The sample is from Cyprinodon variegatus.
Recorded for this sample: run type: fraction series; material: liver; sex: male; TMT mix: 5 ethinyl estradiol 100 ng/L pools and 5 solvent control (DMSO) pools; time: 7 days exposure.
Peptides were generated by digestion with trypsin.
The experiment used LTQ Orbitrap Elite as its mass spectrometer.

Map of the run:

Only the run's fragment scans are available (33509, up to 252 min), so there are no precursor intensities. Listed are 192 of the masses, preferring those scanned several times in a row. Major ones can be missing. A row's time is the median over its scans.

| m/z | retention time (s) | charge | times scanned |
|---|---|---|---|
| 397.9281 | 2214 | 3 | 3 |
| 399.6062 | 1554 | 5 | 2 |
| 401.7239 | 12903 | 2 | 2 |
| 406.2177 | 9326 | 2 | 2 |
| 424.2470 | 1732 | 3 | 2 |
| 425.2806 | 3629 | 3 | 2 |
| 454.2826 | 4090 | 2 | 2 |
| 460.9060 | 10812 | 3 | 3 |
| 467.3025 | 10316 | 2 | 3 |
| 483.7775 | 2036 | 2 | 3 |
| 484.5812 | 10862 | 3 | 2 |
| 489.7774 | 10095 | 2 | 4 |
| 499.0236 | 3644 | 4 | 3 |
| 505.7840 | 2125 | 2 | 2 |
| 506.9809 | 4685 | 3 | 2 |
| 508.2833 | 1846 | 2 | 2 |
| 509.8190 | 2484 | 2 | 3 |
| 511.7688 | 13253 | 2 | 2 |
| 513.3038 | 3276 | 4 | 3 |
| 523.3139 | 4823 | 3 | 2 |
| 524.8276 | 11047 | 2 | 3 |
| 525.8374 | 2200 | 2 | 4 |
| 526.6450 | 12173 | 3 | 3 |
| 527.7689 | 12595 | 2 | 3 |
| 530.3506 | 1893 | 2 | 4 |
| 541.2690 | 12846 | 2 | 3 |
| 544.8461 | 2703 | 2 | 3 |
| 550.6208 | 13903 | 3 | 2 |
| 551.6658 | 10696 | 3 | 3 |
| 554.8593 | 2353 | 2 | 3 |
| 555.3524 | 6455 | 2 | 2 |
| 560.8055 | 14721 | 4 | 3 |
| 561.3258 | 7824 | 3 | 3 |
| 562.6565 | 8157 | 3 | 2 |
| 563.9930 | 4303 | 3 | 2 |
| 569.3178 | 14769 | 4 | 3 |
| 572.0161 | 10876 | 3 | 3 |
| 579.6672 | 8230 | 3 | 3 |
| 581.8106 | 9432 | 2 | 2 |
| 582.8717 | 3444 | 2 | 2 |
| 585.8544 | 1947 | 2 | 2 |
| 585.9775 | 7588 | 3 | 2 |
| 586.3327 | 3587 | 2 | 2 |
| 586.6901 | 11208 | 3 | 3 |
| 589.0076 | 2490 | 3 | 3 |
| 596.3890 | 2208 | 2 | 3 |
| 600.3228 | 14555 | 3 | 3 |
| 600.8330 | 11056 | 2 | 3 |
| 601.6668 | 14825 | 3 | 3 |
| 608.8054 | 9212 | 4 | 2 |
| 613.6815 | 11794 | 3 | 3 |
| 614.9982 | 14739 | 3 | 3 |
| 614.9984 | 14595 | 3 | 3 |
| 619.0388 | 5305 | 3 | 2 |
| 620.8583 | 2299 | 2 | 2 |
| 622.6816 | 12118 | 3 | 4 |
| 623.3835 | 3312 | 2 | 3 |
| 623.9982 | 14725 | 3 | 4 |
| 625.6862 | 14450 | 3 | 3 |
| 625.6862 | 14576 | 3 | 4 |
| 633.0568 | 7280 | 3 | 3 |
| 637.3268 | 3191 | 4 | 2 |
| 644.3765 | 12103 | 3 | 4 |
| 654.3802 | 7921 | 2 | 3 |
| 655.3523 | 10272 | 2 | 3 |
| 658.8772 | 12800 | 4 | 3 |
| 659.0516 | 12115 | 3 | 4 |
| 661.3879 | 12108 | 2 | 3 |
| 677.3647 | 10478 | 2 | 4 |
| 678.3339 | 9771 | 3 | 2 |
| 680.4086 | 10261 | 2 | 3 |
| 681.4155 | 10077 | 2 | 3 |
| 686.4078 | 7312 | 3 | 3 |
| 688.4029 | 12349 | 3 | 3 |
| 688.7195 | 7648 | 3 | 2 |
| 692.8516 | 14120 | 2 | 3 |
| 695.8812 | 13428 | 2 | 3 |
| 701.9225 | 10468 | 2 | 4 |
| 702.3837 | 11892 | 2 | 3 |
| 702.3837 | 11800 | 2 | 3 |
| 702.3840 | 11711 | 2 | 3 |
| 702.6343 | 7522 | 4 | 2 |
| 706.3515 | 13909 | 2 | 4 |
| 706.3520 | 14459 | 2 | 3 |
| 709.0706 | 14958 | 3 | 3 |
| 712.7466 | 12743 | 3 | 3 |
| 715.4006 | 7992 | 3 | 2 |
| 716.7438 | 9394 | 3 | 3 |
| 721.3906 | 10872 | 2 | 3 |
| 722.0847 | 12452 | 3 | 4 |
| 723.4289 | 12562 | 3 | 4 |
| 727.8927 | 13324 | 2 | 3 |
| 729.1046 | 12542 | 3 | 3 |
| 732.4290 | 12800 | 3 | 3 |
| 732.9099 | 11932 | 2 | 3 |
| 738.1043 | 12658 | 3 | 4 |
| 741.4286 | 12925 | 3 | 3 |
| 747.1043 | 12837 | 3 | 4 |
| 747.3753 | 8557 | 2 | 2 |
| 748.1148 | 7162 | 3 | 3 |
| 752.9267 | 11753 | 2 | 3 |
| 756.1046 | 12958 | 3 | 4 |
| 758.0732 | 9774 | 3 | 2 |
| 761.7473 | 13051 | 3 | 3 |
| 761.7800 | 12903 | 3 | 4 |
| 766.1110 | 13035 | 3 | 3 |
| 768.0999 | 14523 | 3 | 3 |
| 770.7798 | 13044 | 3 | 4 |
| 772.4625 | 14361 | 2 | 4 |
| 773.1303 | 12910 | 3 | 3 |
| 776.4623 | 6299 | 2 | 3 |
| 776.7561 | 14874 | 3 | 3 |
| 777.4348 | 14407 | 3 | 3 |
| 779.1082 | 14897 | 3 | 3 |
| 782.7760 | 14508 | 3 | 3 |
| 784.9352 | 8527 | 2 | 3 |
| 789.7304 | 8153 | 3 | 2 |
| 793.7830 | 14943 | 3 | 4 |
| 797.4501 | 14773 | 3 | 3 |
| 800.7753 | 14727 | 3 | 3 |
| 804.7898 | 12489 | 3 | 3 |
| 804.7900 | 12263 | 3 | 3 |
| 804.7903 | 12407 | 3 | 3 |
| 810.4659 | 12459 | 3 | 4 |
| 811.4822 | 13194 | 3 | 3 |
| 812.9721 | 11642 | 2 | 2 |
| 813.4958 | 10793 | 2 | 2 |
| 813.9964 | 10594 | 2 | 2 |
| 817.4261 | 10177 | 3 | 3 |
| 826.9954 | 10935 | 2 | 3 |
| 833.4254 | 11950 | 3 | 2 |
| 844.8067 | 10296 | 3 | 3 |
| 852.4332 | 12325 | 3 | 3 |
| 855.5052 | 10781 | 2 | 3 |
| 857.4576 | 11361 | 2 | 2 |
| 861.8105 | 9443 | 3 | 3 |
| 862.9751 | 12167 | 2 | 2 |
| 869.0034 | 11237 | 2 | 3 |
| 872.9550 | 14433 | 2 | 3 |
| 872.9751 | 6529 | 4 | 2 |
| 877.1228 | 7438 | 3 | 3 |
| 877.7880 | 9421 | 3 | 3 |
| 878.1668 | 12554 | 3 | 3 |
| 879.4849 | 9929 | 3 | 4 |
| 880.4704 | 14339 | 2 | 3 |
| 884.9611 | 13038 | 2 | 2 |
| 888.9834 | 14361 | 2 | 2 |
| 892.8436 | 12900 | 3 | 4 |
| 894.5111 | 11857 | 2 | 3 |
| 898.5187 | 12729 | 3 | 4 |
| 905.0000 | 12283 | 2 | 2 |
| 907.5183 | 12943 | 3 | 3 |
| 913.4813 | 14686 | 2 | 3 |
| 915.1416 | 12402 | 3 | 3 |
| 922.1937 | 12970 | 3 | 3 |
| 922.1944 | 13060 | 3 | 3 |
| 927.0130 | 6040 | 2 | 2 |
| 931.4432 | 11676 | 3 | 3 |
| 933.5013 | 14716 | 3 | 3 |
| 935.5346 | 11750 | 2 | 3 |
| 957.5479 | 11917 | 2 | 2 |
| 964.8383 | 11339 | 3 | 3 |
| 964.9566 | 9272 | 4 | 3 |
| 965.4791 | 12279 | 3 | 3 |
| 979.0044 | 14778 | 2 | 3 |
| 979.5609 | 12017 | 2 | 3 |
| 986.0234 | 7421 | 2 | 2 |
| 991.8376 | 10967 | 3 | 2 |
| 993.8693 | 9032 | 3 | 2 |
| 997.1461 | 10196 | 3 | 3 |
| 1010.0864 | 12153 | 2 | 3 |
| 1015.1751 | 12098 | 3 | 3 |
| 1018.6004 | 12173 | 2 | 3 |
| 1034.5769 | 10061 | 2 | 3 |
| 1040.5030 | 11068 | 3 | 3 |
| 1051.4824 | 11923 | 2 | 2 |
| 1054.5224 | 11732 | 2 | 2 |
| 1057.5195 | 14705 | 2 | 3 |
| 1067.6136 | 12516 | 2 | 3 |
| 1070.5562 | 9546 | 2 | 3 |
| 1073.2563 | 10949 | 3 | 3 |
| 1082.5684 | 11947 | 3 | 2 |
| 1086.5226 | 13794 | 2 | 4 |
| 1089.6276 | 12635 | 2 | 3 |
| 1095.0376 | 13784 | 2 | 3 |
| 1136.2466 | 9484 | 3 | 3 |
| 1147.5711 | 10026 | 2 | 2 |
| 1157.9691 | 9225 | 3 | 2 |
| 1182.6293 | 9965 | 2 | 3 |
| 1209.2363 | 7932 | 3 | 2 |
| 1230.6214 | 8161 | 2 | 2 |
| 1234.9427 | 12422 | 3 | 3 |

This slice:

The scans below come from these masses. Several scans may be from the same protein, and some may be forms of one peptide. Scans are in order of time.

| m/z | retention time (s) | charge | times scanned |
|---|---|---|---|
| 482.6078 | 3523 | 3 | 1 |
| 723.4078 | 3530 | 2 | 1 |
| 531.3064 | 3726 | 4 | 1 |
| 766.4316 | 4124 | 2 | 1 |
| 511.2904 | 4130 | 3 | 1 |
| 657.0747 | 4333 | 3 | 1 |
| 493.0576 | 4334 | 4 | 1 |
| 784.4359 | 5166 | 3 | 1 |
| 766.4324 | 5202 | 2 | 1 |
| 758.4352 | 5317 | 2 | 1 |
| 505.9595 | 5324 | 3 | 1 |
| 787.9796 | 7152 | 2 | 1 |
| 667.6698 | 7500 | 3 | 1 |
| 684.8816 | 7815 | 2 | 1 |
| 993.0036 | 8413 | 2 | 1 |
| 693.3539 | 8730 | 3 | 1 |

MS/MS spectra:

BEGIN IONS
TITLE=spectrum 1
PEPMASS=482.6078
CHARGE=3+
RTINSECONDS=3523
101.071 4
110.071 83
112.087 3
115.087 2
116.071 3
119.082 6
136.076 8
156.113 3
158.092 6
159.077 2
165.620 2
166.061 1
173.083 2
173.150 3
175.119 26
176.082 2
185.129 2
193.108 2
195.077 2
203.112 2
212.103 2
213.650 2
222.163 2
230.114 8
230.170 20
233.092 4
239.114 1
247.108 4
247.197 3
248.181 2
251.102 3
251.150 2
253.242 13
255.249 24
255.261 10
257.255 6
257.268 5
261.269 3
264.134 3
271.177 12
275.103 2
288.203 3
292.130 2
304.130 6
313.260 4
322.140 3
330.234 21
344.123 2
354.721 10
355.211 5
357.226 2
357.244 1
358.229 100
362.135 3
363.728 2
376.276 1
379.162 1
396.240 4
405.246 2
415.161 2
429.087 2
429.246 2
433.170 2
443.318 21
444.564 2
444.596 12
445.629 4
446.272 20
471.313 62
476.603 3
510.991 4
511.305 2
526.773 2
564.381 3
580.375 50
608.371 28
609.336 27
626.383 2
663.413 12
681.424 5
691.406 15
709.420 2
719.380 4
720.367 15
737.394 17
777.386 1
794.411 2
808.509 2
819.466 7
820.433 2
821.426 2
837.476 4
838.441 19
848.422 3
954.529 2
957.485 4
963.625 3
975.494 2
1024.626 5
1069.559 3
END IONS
Labelled peaks: 175.119 (y1); 288.203 (y2); 446.272 (y4); 609.336 (y5); 737.394 (y6); 838.441 (y7); 975.494 (y8); 358.229 (b1); 471.313 (b2); 608.371 (b3); 709.420 (b4); 355.211 (b4 2+); 837.476 (b5); 158.092 (y1-NH3); 271.177 (y2-NH3); 429.246 (y4-NH3); 719.380 (y6-H2O); 720.367 (y6-NH3); 820.433 (y7-H2O); 957.485 (y8-H2O); 691.406 (b4-H2O); 819.466 (b5-H2O); 1069.559 (b7-H2O); 330.234 (a1); 443.318 (a2); 580.375 (a3); 681.424 (a4); 476.603 (precursor-H2O 3+); 159.077 (int. SA); 185.129 (int. AL); 212.103 (int. TQ-H2O); 230.114 (int. TQ); 233.092 (int. YS-H2O); 239.114 (int. HT); 251.102 (int. YS); 251.150 (int. IH); 264.134 (int. QY-CO); 292.130 (int. QY); 304.130 (int. YSA-H2O); 322.140 (int. YSA); 379.162 (int. QYS); 101.071 (Imm-Q); 110.071 (Imm-H); 112.087 (Imm-R-NH3); 136.076 (Imm-Y); 230.170 (whole tag)
Suggested sequence: (tmt)-QIHTQYSALR
Estimated confidence: 0.99
Protein: 4-hydroxyphenylpyruvate dioxygenase (A0A3Q2E635)

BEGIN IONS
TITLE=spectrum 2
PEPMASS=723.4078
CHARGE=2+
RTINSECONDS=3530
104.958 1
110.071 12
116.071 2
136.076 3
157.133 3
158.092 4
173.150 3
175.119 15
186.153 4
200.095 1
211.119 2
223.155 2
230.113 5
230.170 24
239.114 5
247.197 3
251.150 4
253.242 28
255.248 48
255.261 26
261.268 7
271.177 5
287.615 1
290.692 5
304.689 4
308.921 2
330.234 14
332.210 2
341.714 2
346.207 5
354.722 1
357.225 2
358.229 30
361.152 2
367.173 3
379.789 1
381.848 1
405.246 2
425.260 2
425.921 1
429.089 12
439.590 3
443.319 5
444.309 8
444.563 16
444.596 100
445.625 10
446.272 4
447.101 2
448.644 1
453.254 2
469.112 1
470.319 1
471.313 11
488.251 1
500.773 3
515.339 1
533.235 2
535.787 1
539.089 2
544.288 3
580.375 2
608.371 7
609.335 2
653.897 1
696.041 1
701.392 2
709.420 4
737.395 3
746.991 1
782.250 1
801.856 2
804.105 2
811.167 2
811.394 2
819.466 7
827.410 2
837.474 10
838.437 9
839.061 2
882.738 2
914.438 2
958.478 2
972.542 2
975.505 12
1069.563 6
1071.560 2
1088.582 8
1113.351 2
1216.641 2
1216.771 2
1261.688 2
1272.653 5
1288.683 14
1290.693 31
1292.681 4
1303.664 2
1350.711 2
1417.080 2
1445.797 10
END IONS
Same neutral mass as scan 1, at another charge and at about the same time. The peaks in common include scan 1's b4, b5, y1, y4, y5, y6, y7 and y8.
Labelled peaks: 175.119 (y1); 446.272 (y4); 609.335 (y5); 737.395 (y6); 838.437 (y7); 975.505 (y8); 488.251 (y8 2+); 1088.582 (y9); 358.229 (b1); 471.313 (b2); 608.371 (b3); 709.420 (b4); 837.474 (b5); 500.773 (b6 2+); 544.288 (b7 2+); 158.092 (y1-NH3); 271.177 (y2-NH3); 958.478 (y8-NH3); 1071.560 (y9-NH3); 819.466 (b5-H2O); 1069.563 (b7-H2O); 330.234 (a1); 443.319 (a2); 580.375 (a3); 1445.797 (precursor); 367.173 (int. HTQ); 110.071 (Imm-H); 136.076 (Imm-Y); 230.170 (whole tag)
Suggested sequence: (tmt)-QIHTQYSALR
Estimated confidence: 0.99
Protein: 4-hydroxyphenylpyruvate dioxygenase (A0A3Q2E635)

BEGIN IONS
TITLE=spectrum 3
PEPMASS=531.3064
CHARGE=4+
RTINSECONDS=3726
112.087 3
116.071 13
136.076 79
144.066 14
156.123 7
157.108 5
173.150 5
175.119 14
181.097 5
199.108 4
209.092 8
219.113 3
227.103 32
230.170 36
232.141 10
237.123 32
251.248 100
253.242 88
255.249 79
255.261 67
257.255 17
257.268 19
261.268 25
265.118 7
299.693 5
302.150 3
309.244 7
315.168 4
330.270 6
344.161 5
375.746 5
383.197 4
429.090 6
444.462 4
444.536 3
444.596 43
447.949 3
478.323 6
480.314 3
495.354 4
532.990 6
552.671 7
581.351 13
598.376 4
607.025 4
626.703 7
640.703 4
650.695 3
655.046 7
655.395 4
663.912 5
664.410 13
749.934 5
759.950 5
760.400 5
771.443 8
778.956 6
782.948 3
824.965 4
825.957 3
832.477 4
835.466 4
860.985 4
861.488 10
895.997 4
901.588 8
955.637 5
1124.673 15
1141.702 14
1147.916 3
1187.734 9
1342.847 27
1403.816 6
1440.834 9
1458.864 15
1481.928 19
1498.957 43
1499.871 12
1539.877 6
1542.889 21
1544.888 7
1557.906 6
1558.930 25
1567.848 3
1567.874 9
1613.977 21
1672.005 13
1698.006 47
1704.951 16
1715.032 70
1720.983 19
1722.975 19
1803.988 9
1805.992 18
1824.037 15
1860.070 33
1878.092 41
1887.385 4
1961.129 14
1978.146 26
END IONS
Labelled peaks: 175.119 (y1); 232.141 (y2); 598.376 (y5); 299.693 (y5 2+); 955.637 (y6); 478.323 (y6 2+); 1141.702 (y8); 1498.957 (y9); 1613.977 (y10); 1715.032 (y11); 1878.092 (y12); 626.703 (y12 3+); 144.066 (b1); 157.108 (y1-H2O); 581.351 (y5-NH3); 1124.673 (y8-NH3); 1481.928 (y9-NH3); 1698.006 (y11-NH3); 1860.070 (y12-H2O); 1961.129 (y13-H2O); 227.103 (b2-H2O); 116.071 (a1); 901.588 (int. K(tmt)GEK(tmt)); 112.087 (Imm-R-NH3); 136.076 (Imm-Y); 230.170 (whole tag)
Suggested sequence: (ac)-TTYTDK(tmt)GEK(tmt)PLRGR
Estimated confidence: 0.99
Protein: 4-hydroxyphenylpyruvate dioxygenase (A0A3Q2E635)

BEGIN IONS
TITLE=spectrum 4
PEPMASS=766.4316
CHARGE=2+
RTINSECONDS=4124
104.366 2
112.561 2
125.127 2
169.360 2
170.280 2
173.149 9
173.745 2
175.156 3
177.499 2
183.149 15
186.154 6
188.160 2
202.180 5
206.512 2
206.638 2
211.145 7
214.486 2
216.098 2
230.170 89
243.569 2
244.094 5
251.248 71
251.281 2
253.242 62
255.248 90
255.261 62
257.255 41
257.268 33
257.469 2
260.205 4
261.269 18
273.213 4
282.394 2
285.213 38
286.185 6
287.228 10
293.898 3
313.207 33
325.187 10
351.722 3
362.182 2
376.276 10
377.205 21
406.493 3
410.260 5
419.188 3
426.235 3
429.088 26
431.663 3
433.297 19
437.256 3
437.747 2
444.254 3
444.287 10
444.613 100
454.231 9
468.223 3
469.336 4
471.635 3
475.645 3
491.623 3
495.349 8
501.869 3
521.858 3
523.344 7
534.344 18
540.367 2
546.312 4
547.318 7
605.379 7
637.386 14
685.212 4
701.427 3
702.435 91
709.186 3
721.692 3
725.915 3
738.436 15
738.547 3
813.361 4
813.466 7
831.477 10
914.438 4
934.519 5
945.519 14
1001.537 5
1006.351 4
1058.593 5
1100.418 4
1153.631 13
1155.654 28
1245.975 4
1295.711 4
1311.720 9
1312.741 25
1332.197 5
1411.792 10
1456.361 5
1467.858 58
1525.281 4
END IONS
Labelled peaks: 376.276 (y1); 433.297 (y2); 534.344 (y3); 605.379 (y4); 702.435 (y5); 351.722 (y5 2+); 831.477 (y6); 945.519 (y7); 1155.654 (y9); 377.205 (b1); 813.466 (y6-H2O); 410.260 (b2-CH4SO); 523.344 (b3-CH4SO); 637.386 (b4-CH4SO); 934.519 (b7-CH4SO); 230.170 (whole tag)
Suggested sequence: (tmt)-M(ox)PINEPATGK(tmt)
Estimated confidence: 0.99
Protein: 4-hydroxyphenylpyruvate dioxygenase (A0A3Q2E635)

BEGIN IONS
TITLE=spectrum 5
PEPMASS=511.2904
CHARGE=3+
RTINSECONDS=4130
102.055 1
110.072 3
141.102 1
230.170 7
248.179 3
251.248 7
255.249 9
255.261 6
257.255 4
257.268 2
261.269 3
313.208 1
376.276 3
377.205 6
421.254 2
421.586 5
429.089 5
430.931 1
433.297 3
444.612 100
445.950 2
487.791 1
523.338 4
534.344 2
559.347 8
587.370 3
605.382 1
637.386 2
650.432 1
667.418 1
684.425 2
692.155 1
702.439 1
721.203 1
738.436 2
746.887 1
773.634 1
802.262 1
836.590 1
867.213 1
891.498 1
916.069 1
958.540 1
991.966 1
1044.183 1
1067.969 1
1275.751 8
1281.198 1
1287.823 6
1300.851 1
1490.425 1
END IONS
The same neutral mass as scan 4, in a different charge state and at about the same time. Shared peaks include that scan's b1, y1, y2, y3, y4 and y5.
Labelled peaks: 376.276 (y1); 433.297 (y2); 534.344 (y3); 605.382 (y4); 702.439 (y5); 377.205 (b1); 587.370 (y4-H2O); 684.425 (y5-H2O); 637.386 (b4-CH4SO); 559.347 (a3); 102.055 (Imm-E); 230.170 (whole tag)
Suggested sequence: (tmt)-M(ox)PINEPATGK(tmt)
Estimated confidence: 0.90
Protein: 4-hydroxyphenylpyruvate dioxygenase (A0A3Q2E635)

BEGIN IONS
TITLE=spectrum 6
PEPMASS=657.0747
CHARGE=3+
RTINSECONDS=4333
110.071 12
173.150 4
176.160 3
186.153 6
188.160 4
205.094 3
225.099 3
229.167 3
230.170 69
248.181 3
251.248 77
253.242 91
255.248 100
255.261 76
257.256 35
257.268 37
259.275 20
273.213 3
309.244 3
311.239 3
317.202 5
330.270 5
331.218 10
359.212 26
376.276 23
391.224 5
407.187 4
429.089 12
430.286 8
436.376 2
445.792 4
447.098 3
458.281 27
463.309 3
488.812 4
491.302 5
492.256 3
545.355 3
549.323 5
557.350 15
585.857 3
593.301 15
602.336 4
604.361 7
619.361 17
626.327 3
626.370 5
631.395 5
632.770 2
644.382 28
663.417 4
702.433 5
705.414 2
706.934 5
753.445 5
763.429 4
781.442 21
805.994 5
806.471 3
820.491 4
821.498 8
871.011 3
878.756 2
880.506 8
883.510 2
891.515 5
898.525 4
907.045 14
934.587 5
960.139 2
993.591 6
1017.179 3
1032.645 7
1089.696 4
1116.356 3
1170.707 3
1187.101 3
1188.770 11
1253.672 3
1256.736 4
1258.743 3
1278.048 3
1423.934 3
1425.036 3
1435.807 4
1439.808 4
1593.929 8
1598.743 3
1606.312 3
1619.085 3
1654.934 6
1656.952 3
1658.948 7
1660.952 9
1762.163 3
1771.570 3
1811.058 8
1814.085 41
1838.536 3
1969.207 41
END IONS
Labelled peaks: 376.276 (y1); 491.302 (y2); 619.361 (y3); 488.812 (y4 2+); 1089.696 (y5); 545.355 (y5 2+); 1188.770 (y6); 663.417 (y7 2+); 706.934 (y8 2+); 805.994 (y10 2+); 359.212 (b1); 458.281 (b2); 557.350 (b3); 644.382 (b4); 781.442 (b5); 391.224 (b5 2+); 880.506 (b6); 993.591 (b7); 1593.929 (b10); 602.336 (y3-NH3); 626.370 (b4-H2O); 763.429 (b5-H2O); 331.218 (a1); 430.286 (a2); 753.445 (a5); 1969.207 (precursor); 110.071 (Imm-H); 230.170 (whole tag)
Suggested sequence: (tmt)-EVVSHVIK(tmt)QDK(tmt)
Estimated confidence: 0.99
Protein: 4-hydroxyphenylpyruvate dioxygenase (A0A3Q2E635)

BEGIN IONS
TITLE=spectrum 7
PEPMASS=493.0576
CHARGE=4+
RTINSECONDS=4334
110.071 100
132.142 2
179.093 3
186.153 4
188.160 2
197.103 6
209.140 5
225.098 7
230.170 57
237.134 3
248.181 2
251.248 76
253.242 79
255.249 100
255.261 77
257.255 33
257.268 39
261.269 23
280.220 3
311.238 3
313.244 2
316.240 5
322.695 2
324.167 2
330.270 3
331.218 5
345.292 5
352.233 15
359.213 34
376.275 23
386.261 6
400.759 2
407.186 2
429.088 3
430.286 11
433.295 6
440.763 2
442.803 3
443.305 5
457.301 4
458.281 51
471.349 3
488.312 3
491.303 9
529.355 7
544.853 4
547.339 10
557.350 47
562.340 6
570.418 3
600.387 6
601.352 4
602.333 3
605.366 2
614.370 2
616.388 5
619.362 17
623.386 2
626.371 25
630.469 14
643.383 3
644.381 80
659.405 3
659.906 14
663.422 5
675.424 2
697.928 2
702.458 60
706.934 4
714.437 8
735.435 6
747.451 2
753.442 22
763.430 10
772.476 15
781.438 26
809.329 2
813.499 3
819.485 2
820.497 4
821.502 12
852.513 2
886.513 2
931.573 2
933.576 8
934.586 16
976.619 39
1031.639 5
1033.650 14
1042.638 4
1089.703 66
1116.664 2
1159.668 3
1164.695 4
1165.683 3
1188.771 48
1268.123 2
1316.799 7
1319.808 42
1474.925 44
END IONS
The same neutral mass as scan 6, at another charge and at about the same time. Recurring here: scan 6's b5, y1, y2, y3, y5, y6, y7 2+ and y8 2+.
Labelled peaks: 376.275 (y1); 491.303 (y2); 619.362 (y3); 976.619 (y4); 1089.703 (y5); 1188.771 (y6); 663.422 (y7 2+); 706.934 (y8 2+); 359.213 (b1); 458.281 (b2); 557.350 (b3); 644.381 (b4); 781.438 (b5); 440.763 (b6 2+); 601.352 (y3-H2O); 602.333 (y3-NH3); 697.928 (y8-H2O 2+); 626.371 (b4-H2O); 763.430 (b5-H2O); 331.218 (a1); 430.286 (a2); 529.355 (a3); 616.388 (a4); 753.442 (a5); 324.167 (int. VSH); 570.418 (int. VIK(tmt)); 714.437 (int. IK(tmt)QD); 110.071 (Imm-H); 230.170 (whole tag)
Suggested sequence: (tmt)-EVVSHVIK(tmt)QDK(tmt)
Estimated confidence: 0.99
Protein: 4-hydroxyphenylpyruvate dioxygenase (A0A3Q2E635)

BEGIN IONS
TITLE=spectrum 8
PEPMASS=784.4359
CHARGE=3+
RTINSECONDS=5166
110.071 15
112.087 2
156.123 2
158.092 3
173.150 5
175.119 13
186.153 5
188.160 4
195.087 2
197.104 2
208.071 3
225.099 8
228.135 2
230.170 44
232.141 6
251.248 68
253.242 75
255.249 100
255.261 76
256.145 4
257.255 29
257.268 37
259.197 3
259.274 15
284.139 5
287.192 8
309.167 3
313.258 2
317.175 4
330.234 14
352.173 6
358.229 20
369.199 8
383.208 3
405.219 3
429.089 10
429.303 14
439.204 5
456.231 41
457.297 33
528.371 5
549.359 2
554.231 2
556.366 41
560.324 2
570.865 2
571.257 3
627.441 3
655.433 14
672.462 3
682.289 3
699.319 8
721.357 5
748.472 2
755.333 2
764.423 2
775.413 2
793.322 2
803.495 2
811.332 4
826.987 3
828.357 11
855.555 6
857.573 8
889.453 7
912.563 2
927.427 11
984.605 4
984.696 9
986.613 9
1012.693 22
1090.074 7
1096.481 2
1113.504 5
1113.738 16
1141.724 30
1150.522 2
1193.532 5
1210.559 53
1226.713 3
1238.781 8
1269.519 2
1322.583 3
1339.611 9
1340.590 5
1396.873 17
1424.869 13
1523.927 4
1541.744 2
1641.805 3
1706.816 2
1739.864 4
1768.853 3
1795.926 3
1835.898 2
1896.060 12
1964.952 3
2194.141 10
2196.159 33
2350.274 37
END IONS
Labelled peaks: 175.119 (y1); 232.141 (y2); 369.199 (y3); 456.231 (y4); 571.257 (y5); 699.319 (y6); 828.357 (y7); 927.427 (y8); 1113.504 (y9); 1210.559 (y10); 1339.611 (y11); 1795.926 (y13); 287.192 (b1); 358.229 (b2); 457.297 (b3); 556.366 (b4); 655.433 (b5); 1012.693 (b6); 1141.724 (b7); 1238.781 (b8); 1424.869 (b9); 1523.927 (b10); 826.987 (b11 2+); 1896.060 (b13); 158.092 (y1-NH3); 352.173 (y3-NH3); 439.204 (y4-NH3); 554.231 (y5-NH3); 682.289 (y6-NH3); 811.332 (y7-NH3); 1096.481 (y9-NH3); 1193.532 (y10-NH3); 1322.583 (y11-NH3); 889.453 (y13-H2O 2+); 259.197 (a1); 330.234 (a2); 429.303 (a3); 528.371 (a4); 627.441 (a5); 984.696 (a6); 1113.738 (a7); 1396.873 (a9); 383.208 (int. PWV); 755.333 (int. PWVEQD); 110.071 (Imm-H); 112.087 (Imm-R-NH3); 230.170 (whole tag)
Suggested sequence: (tmt)-GAVVVK(tmt)EPWVEQDSHGR
Estimated confidence: 0.99
Protein: 4-hydroxyphenylpyruvate dioxygenase (A0A3Q2E635)

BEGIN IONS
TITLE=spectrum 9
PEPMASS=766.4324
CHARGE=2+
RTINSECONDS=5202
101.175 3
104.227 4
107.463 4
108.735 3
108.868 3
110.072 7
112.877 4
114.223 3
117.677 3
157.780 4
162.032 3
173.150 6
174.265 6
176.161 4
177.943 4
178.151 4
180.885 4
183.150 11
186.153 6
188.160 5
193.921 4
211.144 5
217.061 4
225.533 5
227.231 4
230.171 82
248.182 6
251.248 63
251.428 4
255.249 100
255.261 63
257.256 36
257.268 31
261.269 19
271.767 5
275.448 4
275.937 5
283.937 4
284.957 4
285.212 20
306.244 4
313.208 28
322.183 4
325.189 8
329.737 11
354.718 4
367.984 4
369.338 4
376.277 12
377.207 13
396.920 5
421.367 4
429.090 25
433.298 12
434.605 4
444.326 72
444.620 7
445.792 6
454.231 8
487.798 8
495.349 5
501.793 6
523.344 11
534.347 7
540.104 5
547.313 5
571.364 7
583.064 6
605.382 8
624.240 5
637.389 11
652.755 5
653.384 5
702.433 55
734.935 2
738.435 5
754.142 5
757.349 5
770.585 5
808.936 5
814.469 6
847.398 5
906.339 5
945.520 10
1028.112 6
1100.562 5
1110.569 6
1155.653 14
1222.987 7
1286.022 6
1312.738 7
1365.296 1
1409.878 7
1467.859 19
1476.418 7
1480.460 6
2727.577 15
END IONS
Same neutral mass as scan 5, at another charge, but 18 min later. Recurring here: scan 5's b1, y1, y2, y3, y4 and y5.
Labelled peaks: 376.277 (y1); 433.298 (y2); 534.347 (y3); 605.382 (y4); 702.433 (y5); 945.520 (y7); 1155.653 (y9); 377.207 (b1); 523.344 (b3-CH4SO); 637.389 (b4-CH4SO); 230.171 (whole tag)
Suggested sequence: (tmt)-M(ox)PINEPATGK(tmt)
Estimated confidence: 0.90
Protein: 4-hydroxyphenylpyruvate dioxygenase (A0A3Q2E635)

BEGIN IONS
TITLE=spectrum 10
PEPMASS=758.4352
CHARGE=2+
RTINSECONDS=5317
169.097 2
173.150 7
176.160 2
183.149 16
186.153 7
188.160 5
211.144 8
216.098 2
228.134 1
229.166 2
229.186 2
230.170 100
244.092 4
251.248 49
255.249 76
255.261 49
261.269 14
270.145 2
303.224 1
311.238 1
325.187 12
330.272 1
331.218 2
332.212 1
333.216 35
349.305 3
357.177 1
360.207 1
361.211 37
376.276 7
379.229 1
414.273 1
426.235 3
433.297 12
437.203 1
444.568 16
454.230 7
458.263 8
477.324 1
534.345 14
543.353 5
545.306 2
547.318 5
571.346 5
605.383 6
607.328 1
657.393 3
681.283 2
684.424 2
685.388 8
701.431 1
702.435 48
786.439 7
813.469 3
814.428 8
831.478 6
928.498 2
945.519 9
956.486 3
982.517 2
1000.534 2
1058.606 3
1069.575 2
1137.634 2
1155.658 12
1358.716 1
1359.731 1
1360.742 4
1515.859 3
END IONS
Compared with scan 4, this peptide measures about 15.99 Da lighter. Shared peaks include scan 4's y1, y2, y3, y4, y5, y6, y7 and y9. Moved by the same mass: that scan's b1 to 361.211.
Labelled peaks: 376.276 (y1); 433.297 (y2); 534.345 (y3); 605.383 (y4); 702.435 (y5); 831.478 (y6); 945.519 (y7); 1058.606 (y8); 1155.658 (y9); 361.211 (b1); 458.263 (b2); 571.346 (b3); 685.388 (b4); 814.428 (b5); 982.517 (b7); 684.424 (y5-H2O); 813.469 (y6-H2O); 928.498 (y7-NH3); 333.216 (a1); 543.353 (a3); 657.393 (a4); 786.439 (a5); 1515.859 (precursor); 270.145 (int. PAT); 325.187 (int. PIN); 357.177 (int. INE); 454.230 (int. PINE); 230.170 (whole tag)
Suggested sequence: (tmt)-MPINEPATGK(tmt)
Estimated confidence: 0.99
Protein: 4-hydroxyphenylpyruvate dioxygenase (A0A3Q2E635)

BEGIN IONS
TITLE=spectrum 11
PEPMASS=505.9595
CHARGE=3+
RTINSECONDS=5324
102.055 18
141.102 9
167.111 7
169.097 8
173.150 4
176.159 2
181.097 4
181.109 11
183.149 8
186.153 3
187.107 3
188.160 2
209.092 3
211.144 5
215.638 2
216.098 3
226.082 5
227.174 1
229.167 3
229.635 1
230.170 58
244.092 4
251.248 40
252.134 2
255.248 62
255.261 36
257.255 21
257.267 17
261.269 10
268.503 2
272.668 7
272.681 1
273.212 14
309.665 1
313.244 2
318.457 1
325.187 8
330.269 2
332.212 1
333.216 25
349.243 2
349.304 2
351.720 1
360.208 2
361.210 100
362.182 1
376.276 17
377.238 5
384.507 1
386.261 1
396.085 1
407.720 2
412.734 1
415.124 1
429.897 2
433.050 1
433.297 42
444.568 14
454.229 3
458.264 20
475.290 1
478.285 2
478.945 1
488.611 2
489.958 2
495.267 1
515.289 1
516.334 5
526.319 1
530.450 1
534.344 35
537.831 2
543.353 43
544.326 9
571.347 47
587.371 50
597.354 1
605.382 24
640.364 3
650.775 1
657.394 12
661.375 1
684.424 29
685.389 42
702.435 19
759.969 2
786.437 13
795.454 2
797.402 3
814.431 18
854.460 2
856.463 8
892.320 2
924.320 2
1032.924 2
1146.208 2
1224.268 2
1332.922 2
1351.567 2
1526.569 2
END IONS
Same neutral mass as scan 10, in a different charge state and at about the same time. The peaks in common include scan 10's b3, b4, b5, y1, y2, y3, y4 and y5.
Labelled peaks: 376.276 (y1); 433.297 (y2); 534.344 (y3); 605.382 (y4); 702.435 (y5); 351.720 (y5 2+); 361.210 (b1); 458.264 (b2); 571.347 (b3); 685.389 (b4); 814.431 (b5); 516.334 (y3-H2O); 587.371 (y4-H2O); 684.424 (y5-H2O); 797.402 (b5-NH3); 333.216 (a1); 543.353 (a3); 657.394 (a4); 786.437 (a5); 141.102 (int. PA-CO); 169.097 (int. PA); 183.149 (int. PI-CO); 211.144 (int. PI); 216.098 (int. NE-CO); 226.082 (int. NE-H2O); 244.092 (int. NE); 325.187 (int. PIN); 454.229 (int. PINE); 102.055 (Imm-E); 230.170 (whole tag)
Suggested sequence: (tmt)-MPINEPATGK(tmt)
Estimated confidence: 0.99
Protein: 4-hydroxyphenylpyruvate dioxygenase (A0A3Q2E635)

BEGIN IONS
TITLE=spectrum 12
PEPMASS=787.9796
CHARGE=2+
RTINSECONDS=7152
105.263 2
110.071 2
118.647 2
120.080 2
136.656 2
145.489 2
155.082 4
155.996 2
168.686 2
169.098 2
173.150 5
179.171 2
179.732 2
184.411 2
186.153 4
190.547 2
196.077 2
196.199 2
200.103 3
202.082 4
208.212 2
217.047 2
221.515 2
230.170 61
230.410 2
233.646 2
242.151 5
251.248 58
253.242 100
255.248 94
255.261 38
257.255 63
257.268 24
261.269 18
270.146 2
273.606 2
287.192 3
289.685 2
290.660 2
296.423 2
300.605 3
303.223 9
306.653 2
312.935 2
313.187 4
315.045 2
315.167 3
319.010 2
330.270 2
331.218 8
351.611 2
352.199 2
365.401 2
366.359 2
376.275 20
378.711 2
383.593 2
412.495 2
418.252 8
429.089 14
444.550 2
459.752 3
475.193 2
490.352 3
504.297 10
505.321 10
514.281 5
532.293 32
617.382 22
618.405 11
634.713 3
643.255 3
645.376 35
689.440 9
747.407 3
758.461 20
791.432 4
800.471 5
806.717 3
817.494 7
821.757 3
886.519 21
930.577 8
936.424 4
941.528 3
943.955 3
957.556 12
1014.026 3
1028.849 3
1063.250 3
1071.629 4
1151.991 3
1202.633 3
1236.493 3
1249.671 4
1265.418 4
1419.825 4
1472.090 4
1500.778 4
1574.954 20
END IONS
Labelled peaks: 376.275 (y1); 505.321 (y2); 618.405 (y3); 689.440 (y4); 817.494 (y5); 930.577 (y6); 331.218 (b1); 418.252 (b2); 532.293 (b3); 645.376 (b4); 758.461 (b5); 886.519 (b6); 957.556 (b7); 800.471 (y5-NH3); 514.281 (b3-H2O); 303.223 (a1); 504.297 (a3); 617.382 (a4); 1574.954 (precursor); 313.187 (int. IQA); 315.167 (int. SNI); 230.170 (whole tag)
Suggested sequence: (tmt)-TSNIIQAIEK(tmt)
Estimated confidence: 0.99
Protein: 4-hydroxyphenylpyruvate dioxygenase (A0A3Q2E635)

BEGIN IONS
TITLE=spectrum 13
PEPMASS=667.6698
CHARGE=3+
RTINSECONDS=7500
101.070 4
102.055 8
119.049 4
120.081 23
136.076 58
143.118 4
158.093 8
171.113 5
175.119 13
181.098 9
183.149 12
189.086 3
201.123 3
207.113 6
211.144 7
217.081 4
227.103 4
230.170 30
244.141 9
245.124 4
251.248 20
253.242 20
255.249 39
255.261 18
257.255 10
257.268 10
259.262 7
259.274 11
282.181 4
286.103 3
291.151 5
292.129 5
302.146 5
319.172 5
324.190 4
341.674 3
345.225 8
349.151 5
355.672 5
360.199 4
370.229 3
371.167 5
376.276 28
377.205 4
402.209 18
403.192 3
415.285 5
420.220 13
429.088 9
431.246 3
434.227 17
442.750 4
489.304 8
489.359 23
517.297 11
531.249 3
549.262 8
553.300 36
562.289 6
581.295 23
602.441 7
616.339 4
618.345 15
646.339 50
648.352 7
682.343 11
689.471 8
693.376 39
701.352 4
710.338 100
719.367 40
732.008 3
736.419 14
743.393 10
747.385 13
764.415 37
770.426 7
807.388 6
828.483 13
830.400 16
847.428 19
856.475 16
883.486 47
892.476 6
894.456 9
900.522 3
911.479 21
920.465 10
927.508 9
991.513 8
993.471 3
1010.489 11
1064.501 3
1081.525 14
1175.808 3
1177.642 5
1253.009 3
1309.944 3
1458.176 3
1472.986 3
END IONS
Labelled peaks: 175.119 (y1); 319.172 (y3); 420.220 (y4); 549.262 (y5); 719.367 (y7); 847.428 (y8); 1010.489 (y9); 1081.525 (y10); 646.339 (y12 2+); 377.205 (b1); 434.227 (b2); 581.295 (b3); 710.338 (b4); 807.388 (b5); 991.513 (b7); 158.093 (y1-NH3); 244.141 (y2-H2O); 245.124 (y2-NH3); 302.146 (y3-NH3); 402.209 (y4-H2O); 403.192 (y4-NH3); 531.249 (y5-H2O); 701.352 (y7-H2O); 830.400 (y8-NH3); 993.471 (y9-NH3); 1064.501 (y10-NH3); 370.229 (b2-CH4SO); 517.297 (b3-CH4SO); 743.393 (b5-CH4SO); 856.475 (b6-CH4SO); 927.508 (b7-CH4SO); 553.300 (a3); 682.343 (a4); 143.118 (int. GL-CO); 171.113 (int. GL); 183.149 (int. PL-CO); 211.144 (int. PL); 227.103 (int. EP); 282.181 (int. PLA); 292.129 (int. YQ); 349.151 (int. YQG); 101.070 (Imm-Q); 102.055 (Imm-E); 120.081 (Imm-F); 136.076 (Imm-Y); 230.170 (whole tag)
Suggested sequence: (tmt)-M(ox)GFEPLAYQGLETGSR
Estimated confidence: 0.99
Protein: 4-hydroxyphenylpyruvate dioxygenase (A0A3Q2E635)

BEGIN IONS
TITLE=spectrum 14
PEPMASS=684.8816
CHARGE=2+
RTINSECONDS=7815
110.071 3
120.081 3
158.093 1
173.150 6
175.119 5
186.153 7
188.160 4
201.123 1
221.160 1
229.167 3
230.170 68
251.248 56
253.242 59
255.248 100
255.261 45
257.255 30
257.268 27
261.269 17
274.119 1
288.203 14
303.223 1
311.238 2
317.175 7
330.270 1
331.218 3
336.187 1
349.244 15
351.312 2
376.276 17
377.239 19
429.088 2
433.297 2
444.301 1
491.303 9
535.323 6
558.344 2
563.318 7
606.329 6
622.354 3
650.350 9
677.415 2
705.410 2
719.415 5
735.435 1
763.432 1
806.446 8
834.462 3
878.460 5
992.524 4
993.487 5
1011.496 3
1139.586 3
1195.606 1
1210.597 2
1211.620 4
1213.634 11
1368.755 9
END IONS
Labelled peaks: 376.276 (y1); 491.303 (y2); 606.329 (y3); 719.415 (y4); 806.446 (y5); 992.524 (y6); 377.239 (b1); 563.318 (b2); 650.350 (b3); 763.432 (b4); 878.460 (b5); 993.487 (b6); 349.244 (a1); 535.323 (a2); 622.354 (a3); 735.435 (a4); 1368.755 (precursor); 120.081 (Imm-F); 230.170 (whole tag)
Suggested sequence: (tmt)-FWSIDDK(tmt)
Estimated confidence: 0.99
Protein: 4-hydroxyphenylpyruvate dioxygenase (A0A3Q2E635)

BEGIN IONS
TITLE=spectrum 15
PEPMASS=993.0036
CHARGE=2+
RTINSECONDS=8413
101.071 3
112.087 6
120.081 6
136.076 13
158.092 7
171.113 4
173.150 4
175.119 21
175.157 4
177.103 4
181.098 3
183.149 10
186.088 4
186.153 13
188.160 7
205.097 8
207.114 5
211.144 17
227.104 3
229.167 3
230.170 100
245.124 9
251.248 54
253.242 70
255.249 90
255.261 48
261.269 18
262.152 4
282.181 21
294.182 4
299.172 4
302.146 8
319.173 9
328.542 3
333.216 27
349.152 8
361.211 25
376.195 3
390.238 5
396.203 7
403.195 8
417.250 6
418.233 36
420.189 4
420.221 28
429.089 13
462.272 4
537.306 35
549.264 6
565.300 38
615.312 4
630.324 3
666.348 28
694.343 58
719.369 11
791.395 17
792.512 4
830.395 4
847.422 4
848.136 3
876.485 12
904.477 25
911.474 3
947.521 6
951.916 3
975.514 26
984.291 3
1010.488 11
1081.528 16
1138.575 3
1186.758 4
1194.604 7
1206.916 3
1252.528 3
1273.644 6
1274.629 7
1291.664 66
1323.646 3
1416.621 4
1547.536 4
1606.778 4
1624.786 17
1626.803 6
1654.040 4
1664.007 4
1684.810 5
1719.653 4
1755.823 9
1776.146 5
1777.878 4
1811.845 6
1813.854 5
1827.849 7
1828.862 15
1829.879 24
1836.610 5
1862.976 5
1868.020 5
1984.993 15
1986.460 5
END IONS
Relative to scan 13, this peptide measures about 15.99 Da lighter. Recurring here: that scan's y1, y3, y4, y5, y7, y8, y9 and y10. Shifted by that mass: scan 13's b1 to 361.211, b2 to 418.233, b3 to 565.300, b4 to 694.343, b5 to 791.395.
Labelled peaks: 175.119 (y1); 262.152 (y2); 319.173 (y3); 420.221 (y4); 549.264 (y5); 719.369 (y7); 847.422 (y8); 1010.488 (y9); 1081.528 (y10); 1194.604 (y11); 1291.664 (y12); 1624.786 (y15); 361.211 (b1); 418.233 (b2); 565.300 (b3); 694.343 (b4); 791.395 (b5); 904.477 (b6); 975.514 (b7); 1138.575 (b8); 1323.646 (b10); 158.092 (y1-NH3); 245.124 (y2-NH3); 302.146 (y3-NH3); 403.195 (y4-NH3); 830.395 (y8-NH3); 1273.644 (y12-H2O); 1274.629 (y12-NH3); 1606.778 (y15-H2O); 333.216 (a1); 390.238 (a2); 537.306 (a3); 666.348 (a4); 876.485 (a6); 947.521 (a7); 1984.993 (precursor); 171.113 (int. GL); 177.103 (int. GF-CO); 183.149 (int. PL-CO); 186.088 (int. QG); 205.097 (int. GF); 211.144 (int. PL); 227.104 (int. EP); 282.181 (int. PLA); 299.172 (int. QGL); 349.152 (int. YQG); 420.189 (int. AYQG); 630.324 (int. PLAYQG); 101.071 (Imm-Q); 112.087 (Imm-R-NH3); 120.081 (Imm-F); 136.076 (Imm-Y); 230.170 (whole tag)
Suggested sequence: (tmt)-MGFEPLAYQGLETGSR
Estimated confidence: 0.99
Protein: 4-hydroxyphenylpyruvate dioxygenase (A0A3Q2E635)

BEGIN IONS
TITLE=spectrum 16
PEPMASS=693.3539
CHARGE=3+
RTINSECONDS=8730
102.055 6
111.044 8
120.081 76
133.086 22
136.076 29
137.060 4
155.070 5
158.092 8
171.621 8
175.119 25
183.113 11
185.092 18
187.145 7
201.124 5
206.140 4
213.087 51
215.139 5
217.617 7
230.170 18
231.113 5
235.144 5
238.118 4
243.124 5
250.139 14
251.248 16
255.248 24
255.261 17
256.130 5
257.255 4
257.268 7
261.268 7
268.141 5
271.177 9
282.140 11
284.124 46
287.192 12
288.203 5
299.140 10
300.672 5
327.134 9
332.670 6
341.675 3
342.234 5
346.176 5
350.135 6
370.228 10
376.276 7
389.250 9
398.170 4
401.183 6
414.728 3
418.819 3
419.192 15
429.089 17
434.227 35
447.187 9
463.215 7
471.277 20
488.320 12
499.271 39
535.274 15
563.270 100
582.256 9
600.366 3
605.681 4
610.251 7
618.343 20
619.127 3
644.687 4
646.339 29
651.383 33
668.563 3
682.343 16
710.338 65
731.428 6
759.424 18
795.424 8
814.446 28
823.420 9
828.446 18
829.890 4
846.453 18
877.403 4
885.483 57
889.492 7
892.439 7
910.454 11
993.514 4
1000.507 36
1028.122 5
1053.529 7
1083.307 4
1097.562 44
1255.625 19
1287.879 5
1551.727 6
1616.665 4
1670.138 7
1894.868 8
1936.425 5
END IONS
Labelled peaks: 175.119 (y1); 288.203 (y2); 389.250 (y3); 488.320 (y4); 651.383 (y5); 814.446 (y6); 885.483 (y7); 1000.507 (y8); 1097.562 (y9); 1255.625 (y11); 287.192 (b1); 434.227 (b2); 563.270 (b3); 710.338 (b4); 823.420 (b5); 910.454 (b6); 158.092 (y1-NH3); 271.177 (y2-NH3); 370.228 (b2-CH4SO); 499.271 (b3-CH4SO); 646.339 (b4-CH4SO); 759.424 (b5-CH4SO); 846.453 (b6-CH4SO); 892.439 (b6-H2O); 535.274 (a3); 682.343 (a4); 795.424 (a5); 183.113 (int. LS-H2O); 185.092 (int. PD-CO); 187.145 (int. TL-CO); 201.124 (int. LS); 213.087 (int. PD); 215.139 (int. TL); 238.118 (int. SAP-H2O); 256.130 (int. SAP); 284.124 (int. APD); 299.140 (int. YY-CO); 327.134 (int. YY); 350.135 (int. DAY); 398.170 (int. AYY); 447.187 (int. PDAY); 610.251 (int. PDAYY); 102.055 (Imm-E); 120.081 (Imm-F); 136.076 (Imm-Y); 230.170 (whole tag)
Suggested sequence: (tmt)-GM(ox)EFLSAPDAYYVTLR
Estimated confidence: 0.99
Protein: 4-hydroxyphenylpyruvate dioxygenase (A0A3Q2E635)

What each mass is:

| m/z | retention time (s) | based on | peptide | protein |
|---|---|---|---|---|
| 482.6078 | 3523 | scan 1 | (tmt)-QIHTQYSALR | 4-hydroxyphenylpyruvate dioxygenase (A0A3Q2E635) |
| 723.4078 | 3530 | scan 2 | (tmt)-QIHTQYSALR | 4-hydroxyphenylpyruvate dioxygenase (A0A3Q2E635) |
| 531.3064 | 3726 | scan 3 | (ac)-TTYTDK(tmt)GEK(tmt)PLRGR | 4-hydroxyphenylpyruvate dioxygenase (A0A3Q2E635) |
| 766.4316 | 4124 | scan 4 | (tmt)-M(ox)PINEPATGK(tmt) | 4-hydroxyphenylpyruvate dioxygenase (A0A3Q2E635) |
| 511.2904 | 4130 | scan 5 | (tmt)-M(ox)PINEPATGK(tmt) | 4-hydroxyphenylpyruvate dioxygenase (A0A3Q2E635) |
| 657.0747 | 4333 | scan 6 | (tmt)-EVVSHVIK(tmt)QDK(tmt) | 4-hydroxyphenylpyruvate dioxygenase (A0A3Q2E635) |
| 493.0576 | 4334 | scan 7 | (tmt)-EVVSHVIK(tmt)QDK(tmt) | 4-hydroxyphenylpyruvate dioxygenase (A0A3Q2E635) |
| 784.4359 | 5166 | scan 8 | (tmt)-GAVVVK(tmt)EPWVEQDSHGR | 4-hydroxyphenylpyruvate dioxygenase (A0A3Q2E635) |
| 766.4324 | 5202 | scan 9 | (tmt)-M(ox)PINEPATGK(tmt) | 4-hydroxyphenylpyruvate dioxygenase (A0A3Q2E635) |
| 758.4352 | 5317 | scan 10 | (tmt)-MPINEPATGK(tmt) | 4-hydroxyphenylpyruvate dioxygenase (A0A3Q2E635) |
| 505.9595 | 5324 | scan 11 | (tmt)-MPINEPATGK(tmt) | 4-hydroxyphenylpyruvate dioxygenase (A0A3Q2E635) |
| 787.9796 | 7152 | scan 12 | (tmt)-TSNIIQAIEK(tmt) | 4-hydroxyphenylpyruvate dioxygenase (A0A3Q2E635) |
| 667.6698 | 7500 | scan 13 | (tmt)-M(ox)GFEPLAYQGLETGSR | 4-hydroxyphenylpyruvate dioxygenase (A0A3Q2E635) |
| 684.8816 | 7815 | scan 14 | (tmt)-FWSIDDK(tmt) | 4-hydroxyphenylpyruvate dioxygenase (A0A3Q2E635) |
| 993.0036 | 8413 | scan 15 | (tmt)-MGFEPLAYQGLETGSR | 4-hydroxyphenylpyruvate dioxygenase (A0A3Q2E635) |
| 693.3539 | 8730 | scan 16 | (tmt)-GM(ox)EFLSAPDAYYVTLR | 4-hydroxyphenylpyruvate dioxygenase (A0A3Q2E635) |

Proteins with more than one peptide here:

- Scans 1, 2, 3, 4, 5, 6, 7, 8, 9, 10, 11, 12, 13, 14, 15 and 16: 9 peptides of 4-hydroxyphenylpyruvate dioxygenase (A0A3Q2E635). These scans cover residues 2-15, 40-66, 114-130, 210-226, 239-248, 272-281 and 286-301 of its 395 residues.